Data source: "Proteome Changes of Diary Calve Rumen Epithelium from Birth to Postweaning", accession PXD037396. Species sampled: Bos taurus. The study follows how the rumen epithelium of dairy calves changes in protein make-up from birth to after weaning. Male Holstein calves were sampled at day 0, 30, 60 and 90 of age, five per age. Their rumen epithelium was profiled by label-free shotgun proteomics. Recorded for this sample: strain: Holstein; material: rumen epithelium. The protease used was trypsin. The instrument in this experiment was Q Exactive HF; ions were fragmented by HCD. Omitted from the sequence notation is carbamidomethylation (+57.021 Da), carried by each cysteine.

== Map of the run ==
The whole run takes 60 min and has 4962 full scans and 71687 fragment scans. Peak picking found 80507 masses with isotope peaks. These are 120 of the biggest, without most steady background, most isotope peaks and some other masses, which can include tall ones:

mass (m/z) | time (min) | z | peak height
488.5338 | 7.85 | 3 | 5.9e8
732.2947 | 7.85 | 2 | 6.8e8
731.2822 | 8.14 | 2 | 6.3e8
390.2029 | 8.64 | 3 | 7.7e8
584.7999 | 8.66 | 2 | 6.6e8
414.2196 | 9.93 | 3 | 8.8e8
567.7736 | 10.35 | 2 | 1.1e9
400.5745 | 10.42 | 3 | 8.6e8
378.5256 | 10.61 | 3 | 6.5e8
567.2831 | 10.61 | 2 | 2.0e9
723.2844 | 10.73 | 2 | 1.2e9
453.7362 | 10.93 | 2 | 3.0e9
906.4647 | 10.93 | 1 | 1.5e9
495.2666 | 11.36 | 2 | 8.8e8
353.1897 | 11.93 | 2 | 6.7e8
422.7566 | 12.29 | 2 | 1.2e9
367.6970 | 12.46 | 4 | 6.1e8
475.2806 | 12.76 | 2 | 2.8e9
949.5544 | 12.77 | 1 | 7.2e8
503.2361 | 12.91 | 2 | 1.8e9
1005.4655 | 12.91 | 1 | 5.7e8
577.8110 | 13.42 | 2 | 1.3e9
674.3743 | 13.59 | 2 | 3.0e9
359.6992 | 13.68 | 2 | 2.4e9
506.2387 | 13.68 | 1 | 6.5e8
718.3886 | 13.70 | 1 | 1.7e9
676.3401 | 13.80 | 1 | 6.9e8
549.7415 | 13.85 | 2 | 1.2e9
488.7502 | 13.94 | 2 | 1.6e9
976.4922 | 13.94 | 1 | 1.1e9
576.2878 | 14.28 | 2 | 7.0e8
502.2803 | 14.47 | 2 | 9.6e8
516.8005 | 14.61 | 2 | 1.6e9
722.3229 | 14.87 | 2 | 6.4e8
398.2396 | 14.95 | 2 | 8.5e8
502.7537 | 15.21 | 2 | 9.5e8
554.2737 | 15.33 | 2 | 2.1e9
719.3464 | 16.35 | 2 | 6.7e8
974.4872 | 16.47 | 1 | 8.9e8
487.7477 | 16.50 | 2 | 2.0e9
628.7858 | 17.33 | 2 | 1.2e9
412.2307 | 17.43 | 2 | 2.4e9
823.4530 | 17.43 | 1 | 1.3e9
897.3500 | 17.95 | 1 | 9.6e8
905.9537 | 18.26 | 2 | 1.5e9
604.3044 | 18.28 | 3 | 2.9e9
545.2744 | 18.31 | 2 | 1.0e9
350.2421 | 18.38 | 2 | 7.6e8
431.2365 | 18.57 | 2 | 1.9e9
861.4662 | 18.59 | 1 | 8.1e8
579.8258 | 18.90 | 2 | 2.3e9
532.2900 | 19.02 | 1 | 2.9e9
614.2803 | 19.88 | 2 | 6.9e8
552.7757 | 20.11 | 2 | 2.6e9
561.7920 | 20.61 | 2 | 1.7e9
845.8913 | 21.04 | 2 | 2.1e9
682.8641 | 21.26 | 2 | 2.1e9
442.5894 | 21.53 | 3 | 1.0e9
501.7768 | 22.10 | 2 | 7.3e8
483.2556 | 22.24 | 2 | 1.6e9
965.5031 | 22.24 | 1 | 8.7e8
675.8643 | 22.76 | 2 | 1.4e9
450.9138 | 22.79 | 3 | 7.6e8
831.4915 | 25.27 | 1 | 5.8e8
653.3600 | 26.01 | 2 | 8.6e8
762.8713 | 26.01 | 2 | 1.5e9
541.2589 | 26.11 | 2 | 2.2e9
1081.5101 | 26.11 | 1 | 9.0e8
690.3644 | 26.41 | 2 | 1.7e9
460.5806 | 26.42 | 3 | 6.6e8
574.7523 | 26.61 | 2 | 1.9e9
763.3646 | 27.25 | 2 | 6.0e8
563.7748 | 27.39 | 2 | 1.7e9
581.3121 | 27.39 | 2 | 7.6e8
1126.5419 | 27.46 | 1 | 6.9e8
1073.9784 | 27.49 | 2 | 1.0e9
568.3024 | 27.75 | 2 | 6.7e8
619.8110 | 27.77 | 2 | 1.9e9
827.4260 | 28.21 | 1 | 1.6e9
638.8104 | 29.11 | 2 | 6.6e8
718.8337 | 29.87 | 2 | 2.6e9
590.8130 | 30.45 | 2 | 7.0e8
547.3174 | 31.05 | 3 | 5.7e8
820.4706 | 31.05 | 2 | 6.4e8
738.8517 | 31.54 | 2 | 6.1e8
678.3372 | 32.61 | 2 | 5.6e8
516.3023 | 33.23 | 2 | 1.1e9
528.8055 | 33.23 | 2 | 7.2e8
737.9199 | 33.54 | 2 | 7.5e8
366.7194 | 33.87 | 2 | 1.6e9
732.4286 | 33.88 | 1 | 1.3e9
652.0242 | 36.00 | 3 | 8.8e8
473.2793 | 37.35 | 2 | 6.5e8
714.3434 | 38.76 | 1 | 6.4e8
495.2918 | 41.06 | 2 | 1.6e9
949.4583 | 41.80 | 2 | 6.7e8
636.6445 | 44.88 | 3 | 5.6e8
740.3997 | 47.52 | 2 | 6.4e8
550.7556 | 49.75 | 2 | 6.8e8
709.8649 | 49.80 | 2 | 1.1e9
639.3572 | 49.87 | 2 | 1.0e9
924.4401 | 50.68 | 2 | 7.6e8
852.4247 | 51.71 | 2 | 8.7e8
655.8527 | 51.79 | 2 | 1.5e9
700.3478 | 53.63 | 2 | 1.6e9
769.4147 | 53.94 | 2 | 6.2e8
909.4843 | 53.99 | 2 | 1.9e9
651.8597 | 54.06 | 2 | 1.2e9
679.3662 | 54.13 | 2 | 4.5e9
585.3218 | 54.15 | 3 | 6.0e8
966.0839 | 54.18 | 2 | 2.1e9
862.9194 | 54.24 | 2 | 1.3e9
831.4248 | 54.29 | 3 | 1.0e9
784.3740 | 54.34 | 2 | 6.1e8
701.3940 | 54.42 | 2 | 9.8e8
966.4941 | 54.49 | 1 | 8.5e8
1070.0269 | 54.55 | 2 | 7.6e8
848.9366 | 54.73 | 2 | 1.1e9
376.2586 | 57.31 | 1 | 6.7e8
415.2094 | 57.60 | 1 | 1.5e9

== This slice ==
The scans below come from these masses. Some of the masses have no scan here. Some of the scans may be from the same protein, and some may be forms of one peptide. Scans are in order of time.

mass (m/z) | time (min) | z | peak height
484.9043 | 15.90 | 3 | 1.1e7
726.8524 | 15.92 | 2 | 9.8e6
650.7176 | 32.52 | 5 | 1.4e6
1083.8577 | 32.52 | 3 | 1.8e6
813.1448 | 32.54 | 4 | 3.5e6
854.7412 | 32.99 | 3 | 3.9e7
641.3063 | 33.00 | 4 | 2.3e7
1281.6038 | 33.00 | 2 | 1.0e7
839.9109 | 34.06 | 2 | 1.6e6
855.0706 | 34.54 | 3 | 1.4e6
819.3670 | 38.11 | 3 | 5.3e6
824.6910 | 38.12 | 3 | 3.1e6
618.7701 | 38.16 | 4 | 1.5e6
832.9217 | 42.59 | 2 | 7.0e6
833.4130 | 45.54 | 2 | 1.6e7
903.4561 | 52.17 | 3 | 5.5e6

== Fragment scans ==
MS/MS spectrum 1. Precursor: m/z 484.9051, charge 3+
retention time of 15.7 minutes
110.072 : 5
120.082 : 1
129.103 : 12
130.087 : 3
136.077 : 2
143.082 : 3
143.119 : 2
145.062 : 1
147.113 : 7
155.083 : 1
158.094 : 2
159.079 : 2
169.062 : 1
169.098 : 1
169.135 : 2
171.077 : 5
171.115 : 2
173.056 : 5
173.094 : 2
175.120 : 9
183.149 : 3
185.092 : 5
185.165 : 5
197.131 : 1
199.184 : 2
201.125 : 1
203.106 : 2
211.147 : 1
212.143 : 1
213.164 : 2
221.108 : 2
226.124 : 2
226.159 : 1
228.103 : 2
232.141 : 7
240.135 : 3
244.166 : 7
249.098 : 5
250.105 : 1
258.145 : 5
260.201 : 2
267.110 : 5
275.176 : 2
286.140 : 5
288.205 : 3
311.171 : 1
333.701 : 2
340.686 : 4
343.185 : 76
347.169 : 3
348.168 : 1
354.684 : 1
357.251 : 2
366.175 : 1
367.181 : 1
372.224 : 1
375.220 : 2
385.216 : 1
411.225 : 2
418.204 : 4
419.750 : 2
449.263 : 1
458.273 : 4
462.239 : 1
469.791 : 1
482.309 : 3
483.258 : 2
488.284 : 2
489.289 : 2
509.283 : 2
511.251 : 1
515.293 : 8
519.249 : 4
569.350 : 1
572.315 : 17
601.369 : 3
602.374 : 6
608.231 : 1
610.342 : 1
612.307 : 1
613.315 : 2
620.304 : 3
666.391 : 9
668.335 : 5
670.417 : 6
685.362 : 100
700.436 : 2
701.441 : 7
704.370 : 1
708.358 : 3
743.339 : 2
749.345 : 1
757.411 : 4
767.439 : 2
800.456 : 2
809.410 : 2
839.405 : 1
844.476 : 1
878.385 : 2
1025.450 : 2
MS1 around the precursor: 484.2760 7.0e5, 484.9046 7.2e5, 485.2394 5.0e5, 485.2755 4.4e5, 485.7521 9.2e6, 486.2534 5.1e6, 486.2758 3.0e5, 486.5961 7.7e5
Best candidate: LGEKFEETTADGR (90%)
Peak labels: 175.120 is y1 | 232.141 is y2 | 418.204 is y4 | 519.249 is y5 | 347.169 is y3 | 620.304 is y6 | 878.385 is y8 | 1025.450 is y9 | 158.094 is y1-17 | 143.119 is a2 | 171.115 is b2 | 411.225 is b4-17 | 120.082 is imm F | 704.370 is b6 | 749.345 is y7 | 366.175 is y7-18^2

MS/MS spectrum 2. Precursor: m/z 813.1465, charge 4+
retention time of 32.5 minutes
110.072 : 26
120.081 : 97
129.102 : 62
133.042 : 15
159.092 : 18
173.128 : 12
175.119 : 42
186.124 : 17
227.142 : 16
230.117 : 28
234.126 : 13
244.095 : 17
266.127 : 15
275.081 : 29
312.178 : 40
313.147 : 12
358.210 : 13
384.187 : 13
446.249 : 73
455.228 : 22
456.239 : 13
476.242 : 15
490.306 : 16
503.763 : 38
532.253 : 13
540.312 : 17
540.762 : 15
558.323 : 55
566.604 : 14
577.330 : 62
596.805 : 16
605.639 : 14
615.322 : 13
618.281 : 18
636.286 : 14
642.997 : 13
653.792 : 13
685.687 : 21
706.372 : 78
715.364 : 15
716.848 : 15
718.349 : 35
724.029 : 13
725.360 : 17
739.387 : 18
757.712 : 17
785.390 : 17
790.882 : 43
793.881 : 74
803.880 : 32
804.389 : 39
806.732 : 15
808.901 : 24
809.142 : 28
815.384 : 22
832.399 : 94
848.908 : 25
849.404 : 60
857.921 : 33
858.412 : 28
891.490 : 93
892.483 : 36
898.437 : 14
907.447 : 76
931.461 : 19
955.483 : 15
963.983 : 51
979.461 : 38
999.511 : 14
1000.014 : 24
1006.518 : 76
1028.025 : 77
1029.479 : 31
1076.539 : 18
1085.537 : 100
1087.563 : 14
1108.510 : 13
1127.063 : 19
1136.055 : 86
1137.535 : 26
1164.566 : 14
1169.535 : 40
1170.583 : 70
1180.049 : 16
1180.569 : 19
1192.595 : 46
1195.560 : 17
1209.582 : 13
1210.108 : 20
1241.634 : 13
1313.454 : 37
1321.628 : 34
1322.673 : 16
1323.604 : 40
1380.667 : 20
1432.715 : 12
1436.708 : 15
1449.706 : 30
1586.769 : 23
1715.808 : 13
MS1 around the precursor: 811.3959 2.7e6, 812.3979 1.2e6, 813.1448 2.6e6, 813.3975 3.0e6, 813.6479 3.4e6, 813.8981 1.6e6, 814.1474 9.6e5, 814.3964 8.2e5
Best candidate: KTQTVCNFTDGALVQHQEWDGKESTITR (99%)
Peak labels: 1085.537 is y19^2 | 120.081 is imm F | 832.399 is b7 | 891.490 is y8 | 1136.055 is y20^2 | 706.372 is y6 | 1028.025 is y18^2 | 907.447 is y15^2 | 1006.518 is y9 | 793.881 is y13^2 | 446.249 is y8^2 | 577.330 is y5 | 849.404 is y14-17^2 | 558.323 is b5 | 963.983 is y16^2 | 1192.595 is y10 | 175.119 is y1 | 1323.604 is b12 | 979.461 is b8 | 503.763 is y9^2 | 718.349 is b6 | 1321.628 is y11 | 857.921 is y14^2 | 1029.479 is b18^2 | 1449.706 is y12 | 275.081 is int. CN | 110.072 is imm H | 848.908 is y14-18^2 | 808.901 is parent-17^4 | 1000.014 is y17^2 iso1 | 1586.769 is y13 | 815.384 is b7-17 | 685.687 is y18^3 | 1127.063 is y20-18^2 | 618.281 is b11-17^2 | 1076.539 is y19-18^2 | 159.092 is imm W | 540.312 is b5-18 | 1195.560 is b10 | 725.360 is y12^2 | 186.124 is y3-18^2 | 244.095 is int. DGA | 757.712 is y20^3 | 490.306 is y4 | 596.805 is y10^2 | 1180.049 is b20^2 | 1436.708 is b13 | 806.732 is y21^3 | 266.127 is int. QH | 716.848 is y12-17^2 | 133.042 is imm C(cam) | 540.762 is b9^2 | 955.483 is y16-17^2 | 898.437 is y15-18^2 | 999.511 is y17^2 | 642.997 is y16^3 | 1209.582 is y21^2 | 724.029 is y19^3 | 653.792 is b12-17^2 | 358.210 is b3 | 532.253 is b9-17^2

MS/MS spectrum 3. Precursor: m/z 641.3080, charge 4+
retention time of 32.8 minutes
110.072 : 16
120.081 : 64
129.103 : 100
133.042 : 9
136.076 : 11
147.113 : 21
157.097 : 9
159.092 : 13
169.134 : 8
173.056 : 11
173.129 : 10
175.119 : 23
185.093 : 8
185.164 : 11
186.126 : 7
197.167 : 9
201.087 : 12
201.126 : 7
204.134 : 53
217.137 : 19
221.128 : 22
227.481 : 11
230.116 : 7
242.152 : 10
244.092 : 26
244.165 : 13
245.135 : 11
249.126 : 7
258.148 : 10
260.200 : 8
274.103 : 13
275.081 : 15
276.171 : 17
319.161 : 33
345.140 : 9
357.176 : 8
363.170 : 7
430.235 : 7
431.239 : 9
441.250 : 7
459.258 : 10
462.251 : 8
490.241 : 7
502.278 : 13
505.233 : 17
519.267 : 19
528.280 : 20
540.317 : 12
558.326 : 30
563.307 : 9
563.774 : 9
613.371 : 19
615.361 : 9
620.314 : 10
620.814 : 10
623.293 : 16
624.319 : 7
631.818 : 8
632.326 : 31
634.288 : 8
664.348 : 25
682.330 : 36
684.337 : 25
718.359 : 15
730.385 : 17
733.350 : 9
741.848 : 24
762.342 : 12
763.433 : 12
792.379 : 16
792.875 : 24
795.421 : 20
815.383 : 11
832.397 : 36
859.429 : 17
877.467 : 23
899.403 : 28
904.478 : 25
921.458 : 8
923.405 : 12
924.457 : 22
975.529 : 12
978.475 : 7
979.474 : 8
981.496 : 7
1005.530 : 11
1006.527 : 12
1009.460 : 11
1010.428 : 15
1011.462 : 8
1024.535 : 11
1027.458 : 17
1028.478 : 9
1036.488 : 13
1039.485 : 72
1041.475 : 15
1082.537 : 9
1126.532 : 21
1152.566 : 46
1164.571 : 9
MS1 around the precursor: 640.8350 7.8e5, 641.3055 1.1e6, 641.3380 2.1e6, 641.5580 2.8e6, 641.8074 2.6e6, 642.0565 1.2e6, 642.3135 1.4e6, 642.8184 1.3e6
Relative to scan 2, the neutral mass is about 687.35 Da lighter. The peaks in common include that scan's b5, b6, b7 and b8. Shifted by that mass: scan 2's y8 to 204.134 (y2 here), y9 to 319.161 (y3 here), y10 to 505.233 (y4 here), y11 to 634.288 (y5 here), y12 to 762.342 (y6 here).
Best candidate: KTQTVCNFTDGALVQHQEWDGK (99%)
Peak labels: 129.103 is y1-18 | 120.081 is imm F | 204.134 is y2 | 832.397 is b7 | 319.161 is y3 | 558.326 is b5 | 899.403 is y7 | 244.092 is int. DGA | 684.337 is y12^2 | 741.848 is y13^2 | 792.875 is y14^2 iso1 | 221.128 is b4-18^2 | 1126.532 is y9 | 147.113 is y1 | 505.233 is y4 | 1027.458 is y8 | 110.072 is imm H | 792.379 is y14^2 | 1010.428 is y8-17 | 718.359 is b6 | 274.103 is int. TDG | 159.092 is imm W | 762.342 is y6 | 540.317 is b5-18 | 1009.460 is y8-18 | 815.383 is b7-17 | 459.258 is b4 | 620.814 is y10^2 iso1 | 620.314 is y10^2 | 242.152 is int. GAL | 133.042 is imm C(cam) | 733.350 is y13-17^2 | 345.140 is int. TDGA | 563.774 is y9^2 | 634.288 is y5 | 979.474 is b8 | 357.176 is int. DGAL | 490.241 is b8^2 | 441.250 is b4-18 | 186.126 is y2-18 | 363.170 is int. NFT

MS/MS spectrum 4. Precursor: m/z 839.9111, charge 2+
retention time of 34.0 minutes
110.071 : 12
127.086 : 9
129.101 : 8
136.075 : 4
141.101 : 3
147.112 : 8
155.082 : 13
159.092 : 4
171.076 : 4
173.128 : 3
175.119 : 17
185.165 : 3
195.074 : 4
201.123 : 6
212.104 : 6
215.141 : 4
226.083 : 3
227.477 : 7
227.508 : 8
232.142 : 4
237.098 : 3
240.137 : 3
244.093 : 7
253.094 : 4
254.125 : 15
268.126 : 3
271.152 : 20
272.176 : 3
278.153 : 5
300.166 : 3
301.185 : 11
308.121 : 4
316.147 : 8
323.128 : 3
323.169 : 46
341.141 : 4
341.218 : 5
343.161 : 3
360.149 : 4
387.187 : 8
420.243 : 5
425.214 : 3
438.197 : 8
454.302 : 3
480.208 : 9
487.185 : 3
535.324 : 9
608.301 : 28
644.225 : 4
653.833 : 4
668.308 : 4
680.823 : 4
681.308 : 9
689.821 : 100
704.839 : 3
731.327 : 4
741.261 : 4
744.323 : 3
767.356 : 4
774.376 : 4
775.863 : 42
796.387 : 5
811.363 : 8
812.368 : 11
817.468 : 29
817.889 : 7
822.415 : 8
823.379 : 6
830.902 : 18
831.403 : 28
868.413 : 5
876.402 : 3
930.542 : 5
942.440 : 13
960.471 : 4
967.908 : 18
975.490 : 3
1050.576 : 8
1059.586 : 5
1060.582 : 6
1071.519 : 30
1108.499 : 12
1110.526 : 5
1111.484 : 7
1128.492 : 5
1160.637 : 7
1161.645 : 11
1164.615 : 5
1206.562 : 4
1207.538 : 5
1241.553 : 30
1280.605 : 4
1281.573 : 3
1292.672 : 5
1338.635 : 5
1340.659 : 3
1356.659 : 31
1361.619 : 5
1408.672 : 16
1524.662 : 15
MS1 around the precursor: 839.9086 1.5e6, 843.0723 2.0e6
Best candidate: none found

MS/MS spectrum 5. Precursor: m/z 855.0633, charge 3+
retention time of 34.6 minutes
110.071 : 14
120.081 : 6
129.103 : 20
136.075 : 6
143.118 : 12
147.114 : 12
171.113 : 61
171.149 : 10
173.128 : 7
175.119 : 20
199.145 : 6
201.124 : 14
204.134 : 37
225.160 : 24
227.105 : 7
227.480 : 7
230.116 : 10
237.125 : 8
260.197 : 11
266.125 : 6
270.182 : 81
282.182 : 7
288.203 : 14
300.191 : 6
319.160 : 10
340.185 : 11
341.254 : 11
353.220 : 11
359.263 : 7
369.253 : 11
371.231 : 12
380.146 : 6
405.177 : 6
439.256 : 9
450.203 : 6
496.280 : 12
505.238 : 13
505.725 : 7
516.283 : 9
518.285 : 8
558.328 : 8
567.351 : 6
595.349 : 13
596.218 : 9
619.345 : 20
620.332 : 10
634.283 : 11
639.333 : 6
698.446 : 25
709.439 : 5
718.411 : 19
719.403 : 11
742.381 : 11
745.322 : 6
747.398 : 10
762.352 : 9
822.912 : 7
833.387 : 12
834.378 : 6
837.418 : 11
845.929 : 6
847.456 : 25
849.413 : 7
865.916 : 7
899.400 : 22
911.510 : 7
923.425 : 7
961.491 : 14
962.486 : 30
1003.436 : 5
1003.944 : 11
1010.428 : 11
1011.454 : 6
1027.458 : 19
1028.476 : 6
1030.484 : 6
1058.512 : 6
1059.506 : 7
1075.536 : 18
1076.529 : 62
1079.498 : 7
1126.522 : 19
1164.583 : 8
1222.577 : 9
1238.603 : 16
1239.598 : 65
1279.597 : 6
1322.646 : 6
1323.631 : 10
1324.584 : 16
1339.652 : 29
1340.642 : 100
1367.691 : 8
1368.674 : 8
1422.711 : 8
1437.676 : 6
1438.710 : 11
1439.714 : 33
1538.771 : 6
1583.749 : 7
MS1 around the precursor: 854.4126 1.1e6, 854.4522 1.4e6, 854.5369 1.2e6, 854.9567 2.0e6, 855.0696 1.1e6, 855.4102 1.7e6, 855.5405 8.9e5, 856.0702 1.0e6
Relative to scan 3, this peptide measures about 0.97 Da heavier. Shared peaks include that scan's y2, y3, y4, y5, y6, y7, y8 and y9.
Best candidate: KTQTVCN[Deamidated]FTDGALVQHQEWDGK (99%)
Peak labels: 1239.598 is y10 | 204.134 is y2 | 899.400 is y7 | 129.103 is y1-18 | 1126.522 is y9 | 1027.458 is y8 | 1324.584 is b12 | 110.071 is imm H | 505.238 is y4 | 147.114 is y1 | 833.387 is b7 | 1010.428 is y8-17 | 1003.944 is y17^2 iso1 | 634.283 is y5 | 319.160 is y3 | 762.352 is y6 | 1222.577 is y10-17 | 1367.691 is y12 | 558.328 is b5 | 923.425 is y16^2 | 1583.749 is y14 | 505.725 is y8-17^2 | 865.916 is y15^2 | 1437.676 is b13 | 745.322 is y6-17 | 450.203 is y7^2 | 120.081 is imm F | 1003.436 is y17^2

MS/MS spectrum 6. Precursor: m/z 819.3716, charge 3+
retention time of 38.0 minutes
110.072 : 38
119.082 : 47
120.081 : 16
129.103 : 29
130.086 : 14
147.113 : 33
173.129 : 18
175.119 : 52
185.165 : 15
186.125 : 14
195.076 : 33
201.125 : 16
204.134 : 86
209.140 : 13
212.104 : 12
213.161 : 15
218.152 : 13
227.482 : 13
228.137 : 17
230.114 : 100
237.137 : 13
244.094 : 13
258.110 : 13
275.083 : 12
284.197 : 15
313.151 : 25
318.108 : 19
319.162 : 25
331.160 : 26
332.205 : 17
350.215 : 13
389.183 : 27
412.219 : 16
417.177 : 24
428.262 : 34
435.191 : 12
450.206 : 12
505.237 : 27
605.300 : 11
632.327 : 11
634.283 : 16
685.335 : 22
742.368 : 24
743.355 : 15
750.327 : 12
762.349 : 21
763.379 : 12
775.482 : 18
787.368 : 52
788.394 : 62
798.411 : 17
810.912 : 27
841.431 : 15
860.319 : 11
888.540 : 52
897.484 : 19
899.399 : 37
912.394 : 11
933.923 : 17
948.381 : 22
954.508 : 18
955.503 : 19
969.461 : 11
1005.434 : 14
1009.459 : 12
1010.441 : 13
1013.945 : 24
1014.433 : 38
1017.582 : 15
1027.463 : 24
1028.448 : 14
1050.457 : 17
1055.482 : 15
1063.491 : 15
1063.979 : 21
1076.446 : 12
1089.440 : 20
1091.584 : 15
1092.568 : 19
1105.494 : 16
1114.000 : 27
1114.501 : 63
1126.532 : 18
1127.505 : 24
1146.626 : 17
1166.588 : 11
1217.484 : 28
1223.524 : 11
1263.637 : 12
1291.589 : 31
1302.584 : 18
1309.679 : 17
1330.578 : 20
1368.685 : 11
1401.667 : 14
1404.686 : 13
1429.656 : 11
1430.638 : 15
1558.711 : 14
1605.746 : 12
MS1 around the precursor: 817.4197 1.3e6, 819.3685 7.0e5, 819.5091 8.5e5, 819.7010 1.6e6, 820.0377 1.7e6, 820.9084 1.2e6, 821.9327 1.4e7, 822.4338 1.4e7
Relative to scan 3, this peptide measures about 106.11 Da lighter. Shared peaks include that scan's y2, y3, y4, y5, y6, y7, y8 and y9.
Best candidate: TQTVCNFTDGALVQHQEWDGK + a sodium ion in place of a proton (+21.982 Da) (site open) (90%)
Peak labels: 230.114 is b2 | 204.134 is y2 | 1114.501 is y19^2 iso1 | 110.072 is imm H | 899.399 is y7 | 147.113 is y1 | 129.103 is y1-18 | 1217.484 is b11 | 1114.000 is y19^2 | 505.237 is y4 | 331.160 is b3 | 319.162 is y3 | 313.151 is b3-18 | 1013.945 is y17^2 | 1027.463 is y8 | 762.349 is y6 | 1330.578 is b12 | 1089.440 is b9 | 1126.532 is y9 | 1302.584 is a12 | 933.923 is y16^2 | 412.219 is b4-18 | 120.081 is imm F | 634.283 is y5 | 1105.494 is y19-17^2 | 1063.491 is y18^2 | 284.197 is int. ALV | 1005.434 is y17-17^2 | 130.086 is y1-17 | 186.125 is y2-18 | 1010.441 is y8-17 | 212.104 is b2-18 | 1009.459 is y8-18 | 1605.746 is y14 | 450.206 is y7^2 | 1429.656 is b13

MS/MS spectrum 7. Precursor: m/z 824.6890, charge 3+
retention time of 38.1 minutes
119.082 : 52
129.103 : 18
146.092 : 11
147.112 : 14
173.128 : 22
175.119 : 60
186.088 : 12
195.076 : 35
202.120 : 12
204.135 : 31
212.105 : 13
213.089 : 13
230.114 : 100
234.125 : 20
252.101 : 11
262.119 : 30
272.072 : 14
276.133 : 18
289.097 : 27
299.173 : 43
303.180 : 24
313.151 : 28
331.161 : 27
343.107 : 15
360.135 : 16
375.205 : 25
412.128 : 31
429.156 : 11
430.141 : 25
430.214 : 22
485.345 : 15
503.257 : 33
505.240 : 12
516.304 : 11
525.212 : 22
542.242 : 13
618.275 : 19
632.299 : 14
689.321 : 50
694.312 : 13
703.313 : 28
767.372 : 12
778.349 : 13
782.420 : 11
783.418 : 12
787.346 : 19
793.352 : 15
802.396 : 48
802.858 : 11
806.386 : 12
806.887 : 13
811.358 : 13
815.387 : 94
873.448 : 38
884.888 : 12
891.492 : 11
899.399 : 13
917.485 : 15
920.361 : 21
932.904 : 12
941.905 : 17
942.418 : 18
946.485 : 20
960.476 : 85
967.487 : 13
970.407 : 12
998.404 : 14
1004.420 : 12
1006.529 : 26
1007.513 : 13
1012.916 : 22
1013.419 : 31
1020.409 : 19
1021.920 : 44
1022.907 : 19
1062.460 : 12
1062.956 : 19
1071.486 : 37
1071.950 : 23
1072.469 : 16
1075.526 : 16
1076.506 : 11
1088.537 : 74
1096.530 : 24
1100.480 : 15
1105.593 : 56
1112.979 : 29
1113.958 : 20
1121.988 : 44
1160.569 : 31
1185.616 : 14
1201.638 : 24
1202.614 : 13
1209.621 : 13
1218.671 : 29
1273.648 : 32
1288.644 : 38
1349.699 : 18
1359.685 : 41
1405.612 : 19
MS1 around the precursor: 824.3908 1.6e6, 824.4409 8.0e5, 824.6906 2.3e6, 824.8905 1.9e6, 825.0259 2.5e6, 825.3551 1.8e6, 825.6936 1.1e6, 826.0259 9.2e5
Compared with scan 6, this peptide measures about 15.95 Da heavier. Shared peaks include that scan's b2, b3, y1, y2 and y4. Shifted by that mass, divided by the ion's charge: scan 6's y16^2 to 941.905, y17^2 to 1021.920, y19^2 to 1121.988.
Best candidate: TQTVCNFTDGALVQHQEWDGK + a calcium ion in place of two protons (+37.947 Da) (site open) (90%)
Peak labels: 230.114 is b2 | 1121.988 is y19^2 | 1021.920 is y17^2 | 204.135 is y2 | 1013.419 is y17-17^2 | 1112.979 is y19-18^2 | 313.151 is b3-18 | 703.313 is y12^2 | 331.161 is b3 | 1012.916 is y17-18^2 | 1062.956 is y18-17^2 | 1405.612 is y12 | 129.103 is y1-18 | 941.905 is y16^2 | 147.112 is y1 | 694.312 is y12-18^2 | 811.358 is y14^2 | 212.105 is b2-18 | 213.089 is b2-17 | 932.904 is y16-18^2 | 202.120 is a2 | 884.888 is y15^2 | 1062.460 is y18-18^2 | 505.240 is y4

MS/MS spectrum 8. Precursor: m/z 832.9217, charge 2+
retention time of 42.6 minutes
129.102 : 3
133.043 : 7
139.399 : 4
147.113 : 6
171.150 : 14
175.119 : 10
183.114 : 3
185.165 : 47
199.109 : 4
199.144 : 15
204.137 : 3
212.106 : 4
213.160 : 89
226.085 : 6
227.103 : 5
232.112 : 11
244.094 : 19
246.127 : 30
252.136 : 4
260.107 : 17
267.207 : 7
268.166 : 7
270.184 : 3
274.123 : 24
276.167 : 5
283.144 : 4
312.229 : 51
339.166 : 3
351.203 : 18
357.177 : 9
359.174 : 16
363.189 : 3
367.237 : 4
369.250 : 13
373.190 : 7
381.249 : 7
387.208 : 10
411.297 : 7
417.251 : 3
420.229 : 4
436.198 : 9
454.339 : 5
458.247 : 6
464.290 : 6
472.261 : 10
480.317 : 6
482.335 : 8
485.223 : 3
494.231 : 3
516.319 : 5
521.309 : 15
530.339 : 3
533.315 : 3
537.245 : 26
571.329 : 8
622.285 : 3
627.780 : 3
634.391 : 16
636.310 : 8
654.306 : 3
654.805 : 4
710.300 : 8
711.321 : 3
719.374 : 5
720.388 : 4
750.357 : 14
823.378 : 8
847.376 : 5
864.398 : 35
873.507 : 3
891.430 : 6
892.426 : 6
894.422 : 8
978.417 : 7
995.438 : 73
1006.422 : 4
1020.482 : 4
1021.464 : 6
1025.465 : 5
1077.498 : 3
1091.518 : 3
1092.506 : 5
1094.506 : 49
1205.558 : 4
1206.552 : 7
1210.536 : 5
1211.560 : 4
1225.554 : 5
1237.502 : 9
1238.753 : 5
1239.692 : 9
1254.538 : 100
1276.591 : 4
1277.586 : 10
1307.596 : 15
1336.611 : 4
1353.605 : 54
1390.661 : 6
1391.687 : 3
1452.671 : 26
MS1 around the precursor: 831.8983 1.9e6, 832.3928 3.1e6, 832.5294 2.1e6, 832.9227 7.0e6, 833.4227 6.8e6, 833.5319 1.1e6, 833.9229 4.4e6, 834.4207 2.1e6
Best candidate: LVVVCVMNNVTCTR (99%)
Peak labels: 1254.538 is y10 | 213.160 is b2 | 995.438 is y8 | 1353.605 is y11 | 312.229 is b3 | 1094.506 is y9 | 185.165 is a2 | 864.398 is y7 | 537.245 is y4 | 1452.671 is y12 | 260.107 is int. VC | 359.174 is int. VVC | 199.144 is int. VV | 171.150 is int. VV-28 | 750.357 is y6 | 232.112 is int. VC-28 | 175.119 is y1 | 1237.502 is y10-17 | 436.198 is y3 | 571.329 is b5 | 636.310 is y5 | 978.417 is y8-17 | 411.297 is b4 | 133.043 is imm C(cam) | 276.167 is y2 | 847.376 is y7-17 | 627.780 is y10^2
Another precursor seems to contribute: CLLANAEGDGELCIK/2 at m/z 831.90, with 147.113 is y1 | 274.123 is b2 | 387.208 is b3 | 420.229 is y3 | 533.315 is y4 | 719.374 is y6 | 1276.591 is y12

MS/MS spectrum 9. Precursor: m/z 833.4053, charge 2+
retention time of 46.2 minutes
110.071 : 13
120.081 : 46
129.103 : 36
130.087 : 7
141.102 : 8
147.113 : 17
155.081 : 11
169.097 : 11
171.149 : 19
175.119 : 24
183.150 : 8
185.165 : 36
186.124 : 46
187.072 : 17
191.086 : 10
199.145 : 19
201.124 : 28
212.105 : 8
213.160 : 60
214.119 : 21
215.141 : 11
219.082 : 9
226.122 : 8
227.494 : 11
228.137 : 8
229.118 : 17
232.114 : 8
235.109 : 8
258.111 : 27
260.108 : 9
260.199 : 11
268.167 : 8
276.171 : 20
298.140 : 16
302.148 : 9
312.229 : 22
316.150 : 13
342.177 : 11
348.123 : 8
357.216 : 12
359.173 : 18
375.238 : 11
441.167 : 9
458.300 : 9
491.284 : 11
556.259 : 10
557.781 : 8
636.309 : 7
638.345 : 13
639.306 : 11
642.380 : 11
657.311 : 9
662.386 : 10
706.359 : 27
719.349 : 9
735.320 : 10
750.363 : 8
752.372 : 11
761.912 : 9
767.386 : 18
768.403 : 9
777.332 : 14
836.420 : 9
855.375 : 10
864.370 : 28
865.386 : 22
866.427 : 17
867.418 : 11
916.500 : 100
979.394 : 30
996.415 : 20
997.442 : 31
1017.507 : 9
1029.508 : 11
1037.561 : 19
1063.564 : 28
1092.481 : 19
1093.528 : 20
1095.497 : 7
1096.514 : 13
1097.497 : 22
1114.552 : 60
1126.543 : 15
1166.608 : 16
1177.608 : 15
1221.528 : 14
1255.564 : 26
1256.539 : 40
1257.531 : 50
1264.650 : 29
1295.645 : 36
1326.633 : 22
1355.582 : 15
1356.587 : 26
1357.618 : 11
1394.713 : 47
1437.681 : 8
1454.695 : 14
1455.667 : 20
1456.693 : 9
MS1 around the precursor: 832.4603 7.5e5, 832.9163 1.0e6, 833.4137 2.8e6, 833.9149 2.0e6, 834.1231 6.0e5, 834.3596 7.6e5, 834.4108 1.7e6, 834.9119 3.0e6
Compared with scan 8, the neutral mass is about 0.97 Da heavier. Shared peaks include scan 8's b2, b3, y1, y2, y5 and y6. Moved by the same mass: that scan's y8 to 996.415, y9 to 1095.497.
Best candidate: LVVVCVMN[Deamidated]NVTCTR (65%); LVVVCVMNN[Deamidated]VTCTR (25%)
The site of the modification is ambiguous.
Peak labels (best match): 213.160 is b2 | 185.165 is a2 | 979.394 is y8-17 | 175.119 is y1 | 865.386 is y7 | 312.229 is b3 | 996.415 is y8 | 276.171 is y2 | 750.363 is y6 | 1095.497 is y9 | 636.309 is y5

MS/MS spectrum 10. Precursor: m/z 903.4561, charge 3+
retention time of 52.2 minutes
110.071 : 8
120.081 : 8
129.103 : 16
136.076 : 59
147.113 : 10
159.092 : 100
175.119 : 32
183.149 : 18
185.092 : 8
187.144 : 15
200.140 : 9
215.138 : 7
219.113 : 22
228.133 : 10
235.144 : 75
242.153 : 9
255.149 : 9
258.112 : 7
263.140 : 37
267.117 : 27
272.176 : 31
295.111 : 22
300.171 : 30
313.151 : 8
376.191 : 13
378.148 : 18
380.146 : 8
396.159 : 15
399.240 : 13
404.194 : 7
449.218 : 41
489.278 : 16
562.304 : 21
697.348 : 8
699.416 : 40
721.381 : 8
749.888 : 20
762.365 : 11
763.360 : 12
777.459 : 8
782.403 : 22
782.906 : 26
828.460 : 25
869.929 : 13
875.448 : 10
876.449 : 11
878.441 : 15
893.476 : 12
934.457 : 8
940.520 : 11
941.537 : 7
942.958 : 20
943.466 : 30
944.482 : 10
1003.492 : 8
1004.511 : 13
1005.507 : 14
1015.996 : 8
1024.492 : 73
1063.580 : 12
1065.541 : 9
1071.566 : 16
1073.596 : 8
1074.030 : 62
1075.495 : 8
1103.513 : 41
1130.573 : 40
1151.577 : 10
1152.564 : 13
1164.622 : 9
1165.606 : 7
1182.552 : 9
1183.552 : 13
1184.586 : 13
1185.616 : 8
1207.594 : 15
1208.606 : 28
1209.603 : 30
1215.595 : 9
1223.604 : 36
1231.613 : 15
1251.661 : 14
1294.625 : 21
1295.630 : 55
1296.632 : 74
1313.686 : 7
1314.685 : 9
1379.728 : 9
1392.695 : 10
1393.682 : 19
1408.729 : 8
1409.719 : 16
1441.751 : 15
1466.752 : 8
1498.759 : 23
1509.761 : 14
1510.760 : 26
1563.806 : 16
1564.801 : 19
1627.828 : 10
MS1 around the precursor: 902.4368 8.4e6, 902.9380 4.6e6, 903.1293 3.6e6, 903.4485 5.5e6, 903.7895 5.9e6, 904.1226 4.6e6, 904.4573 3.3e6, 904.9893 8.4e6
Best candidate: YVWLVYEQEGPLKCDEPILSNR (99%)
Peak labels: 159.092 is imm W | 235.144 is a2 | 1024.492 is y17^2 | 1074.030 is y18^2 | 136.076 is imm Y | 449.218 is b3 | 1103.513 is y9 | 699.416 is y6 | 1130.573 is y19^2 | 263.140 is b2 | 1223.604 is y20^2 | 175.119 is y1 | 272.176 is int. WL-28 | 300.171 is int. WL | 943.466 is y16^2 iso1 | 828.460 is y7 | 1498.759 is y13 | 562.304 is b4 | 942.958 is y16^2 | 749.888 is y13^2 | 489.278 is y4 | 1441.751 is y12 | 878.441 is y15^2 | 1231.613 is y10 | 399.240 is int. VWL | 376.191 is y3 | 869.929 is y15-17^2 | 1627.828 is y14 | 934.457 is y16-17^2 | 721.381 is y12^2
Another precursor seems to contribute: AAVPSGASTGIYEALELR/2 at m/z 902.98, with 242.153 is b3 | 893.476 is y7 | 1063.580 is y9 | 1164.622 is y10 | 1251.661 is y11 | 1379.728 is y13 | 1466.752 is y14 | 1563.806 is y15

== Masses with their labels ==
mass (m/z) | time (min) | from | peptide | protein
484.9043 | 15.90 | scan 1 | LGEKFEETTADGR | FABP5
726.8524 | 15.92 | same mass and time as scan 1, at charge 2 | LGEKFEETTADGR | FABP5
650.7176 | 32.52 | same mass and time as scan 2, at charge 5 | KTQTVCNFTDGALVQHQEWDGKESTITR | FABP5
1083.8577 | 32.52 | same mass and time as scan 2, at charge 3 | KTQTVCNFTDGALVQHQEWDGKESTITR | FABP5
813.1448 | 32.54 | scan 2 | KTQTVCNFTDGALVQHQEWDGKESTITR | FABP5
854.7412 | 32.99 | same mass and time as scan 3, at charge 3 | KTQTVCNFTDGALVQHQEWDGK | FABP5
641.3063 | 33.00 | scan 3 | KTQTVCNFTDGALVQHQEWDGK | FABP5
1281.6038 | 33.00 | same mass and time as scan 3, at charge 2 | KTQTVCNFTDGALVQHQEWDGK | FABP5
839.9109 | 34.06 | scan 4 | not assigned | -
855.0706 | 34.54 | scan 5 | KTQTVCN[Deamidated]FTDGALVQHQEWDGK | FABP5
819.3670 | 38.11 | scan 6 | TQTVCNFTDGALVQHQEWDGK and a sodium ion in place of a proton (+21.982 Da), position not fixed by the fragments | FABP5
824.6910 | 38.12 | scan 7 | TQTVCNFTDGALVQHQEWDGK + a calcium ion in place of two protons (+37.947 Da) (site open) | FABP5
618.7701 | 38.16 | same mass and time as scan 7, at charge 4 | TQTVCNFTDGALVQHQEWDGK with a calcium ion in place of two protons (+37.947 Da) (unlocalised) | FABP5
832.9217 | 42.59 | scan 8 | LVVVCVMNNVTCTR | FABP5
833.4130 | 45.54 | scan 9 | LVVVCVMN[Deamidated]NVTCTR (site uncertain) | FABP5
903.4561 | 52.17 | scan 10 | YVWLVYEQEGPLKCDEPILSNR | PEBP1

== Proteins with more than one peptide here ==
- Scans 1, 2, 3, 5, 6, 7, 8 and 9: 5 peptides of Fatty acid-binding protein 5 (FABP5, P55052). These scans cover residues 69-109 and 116-129 of its 135 residues.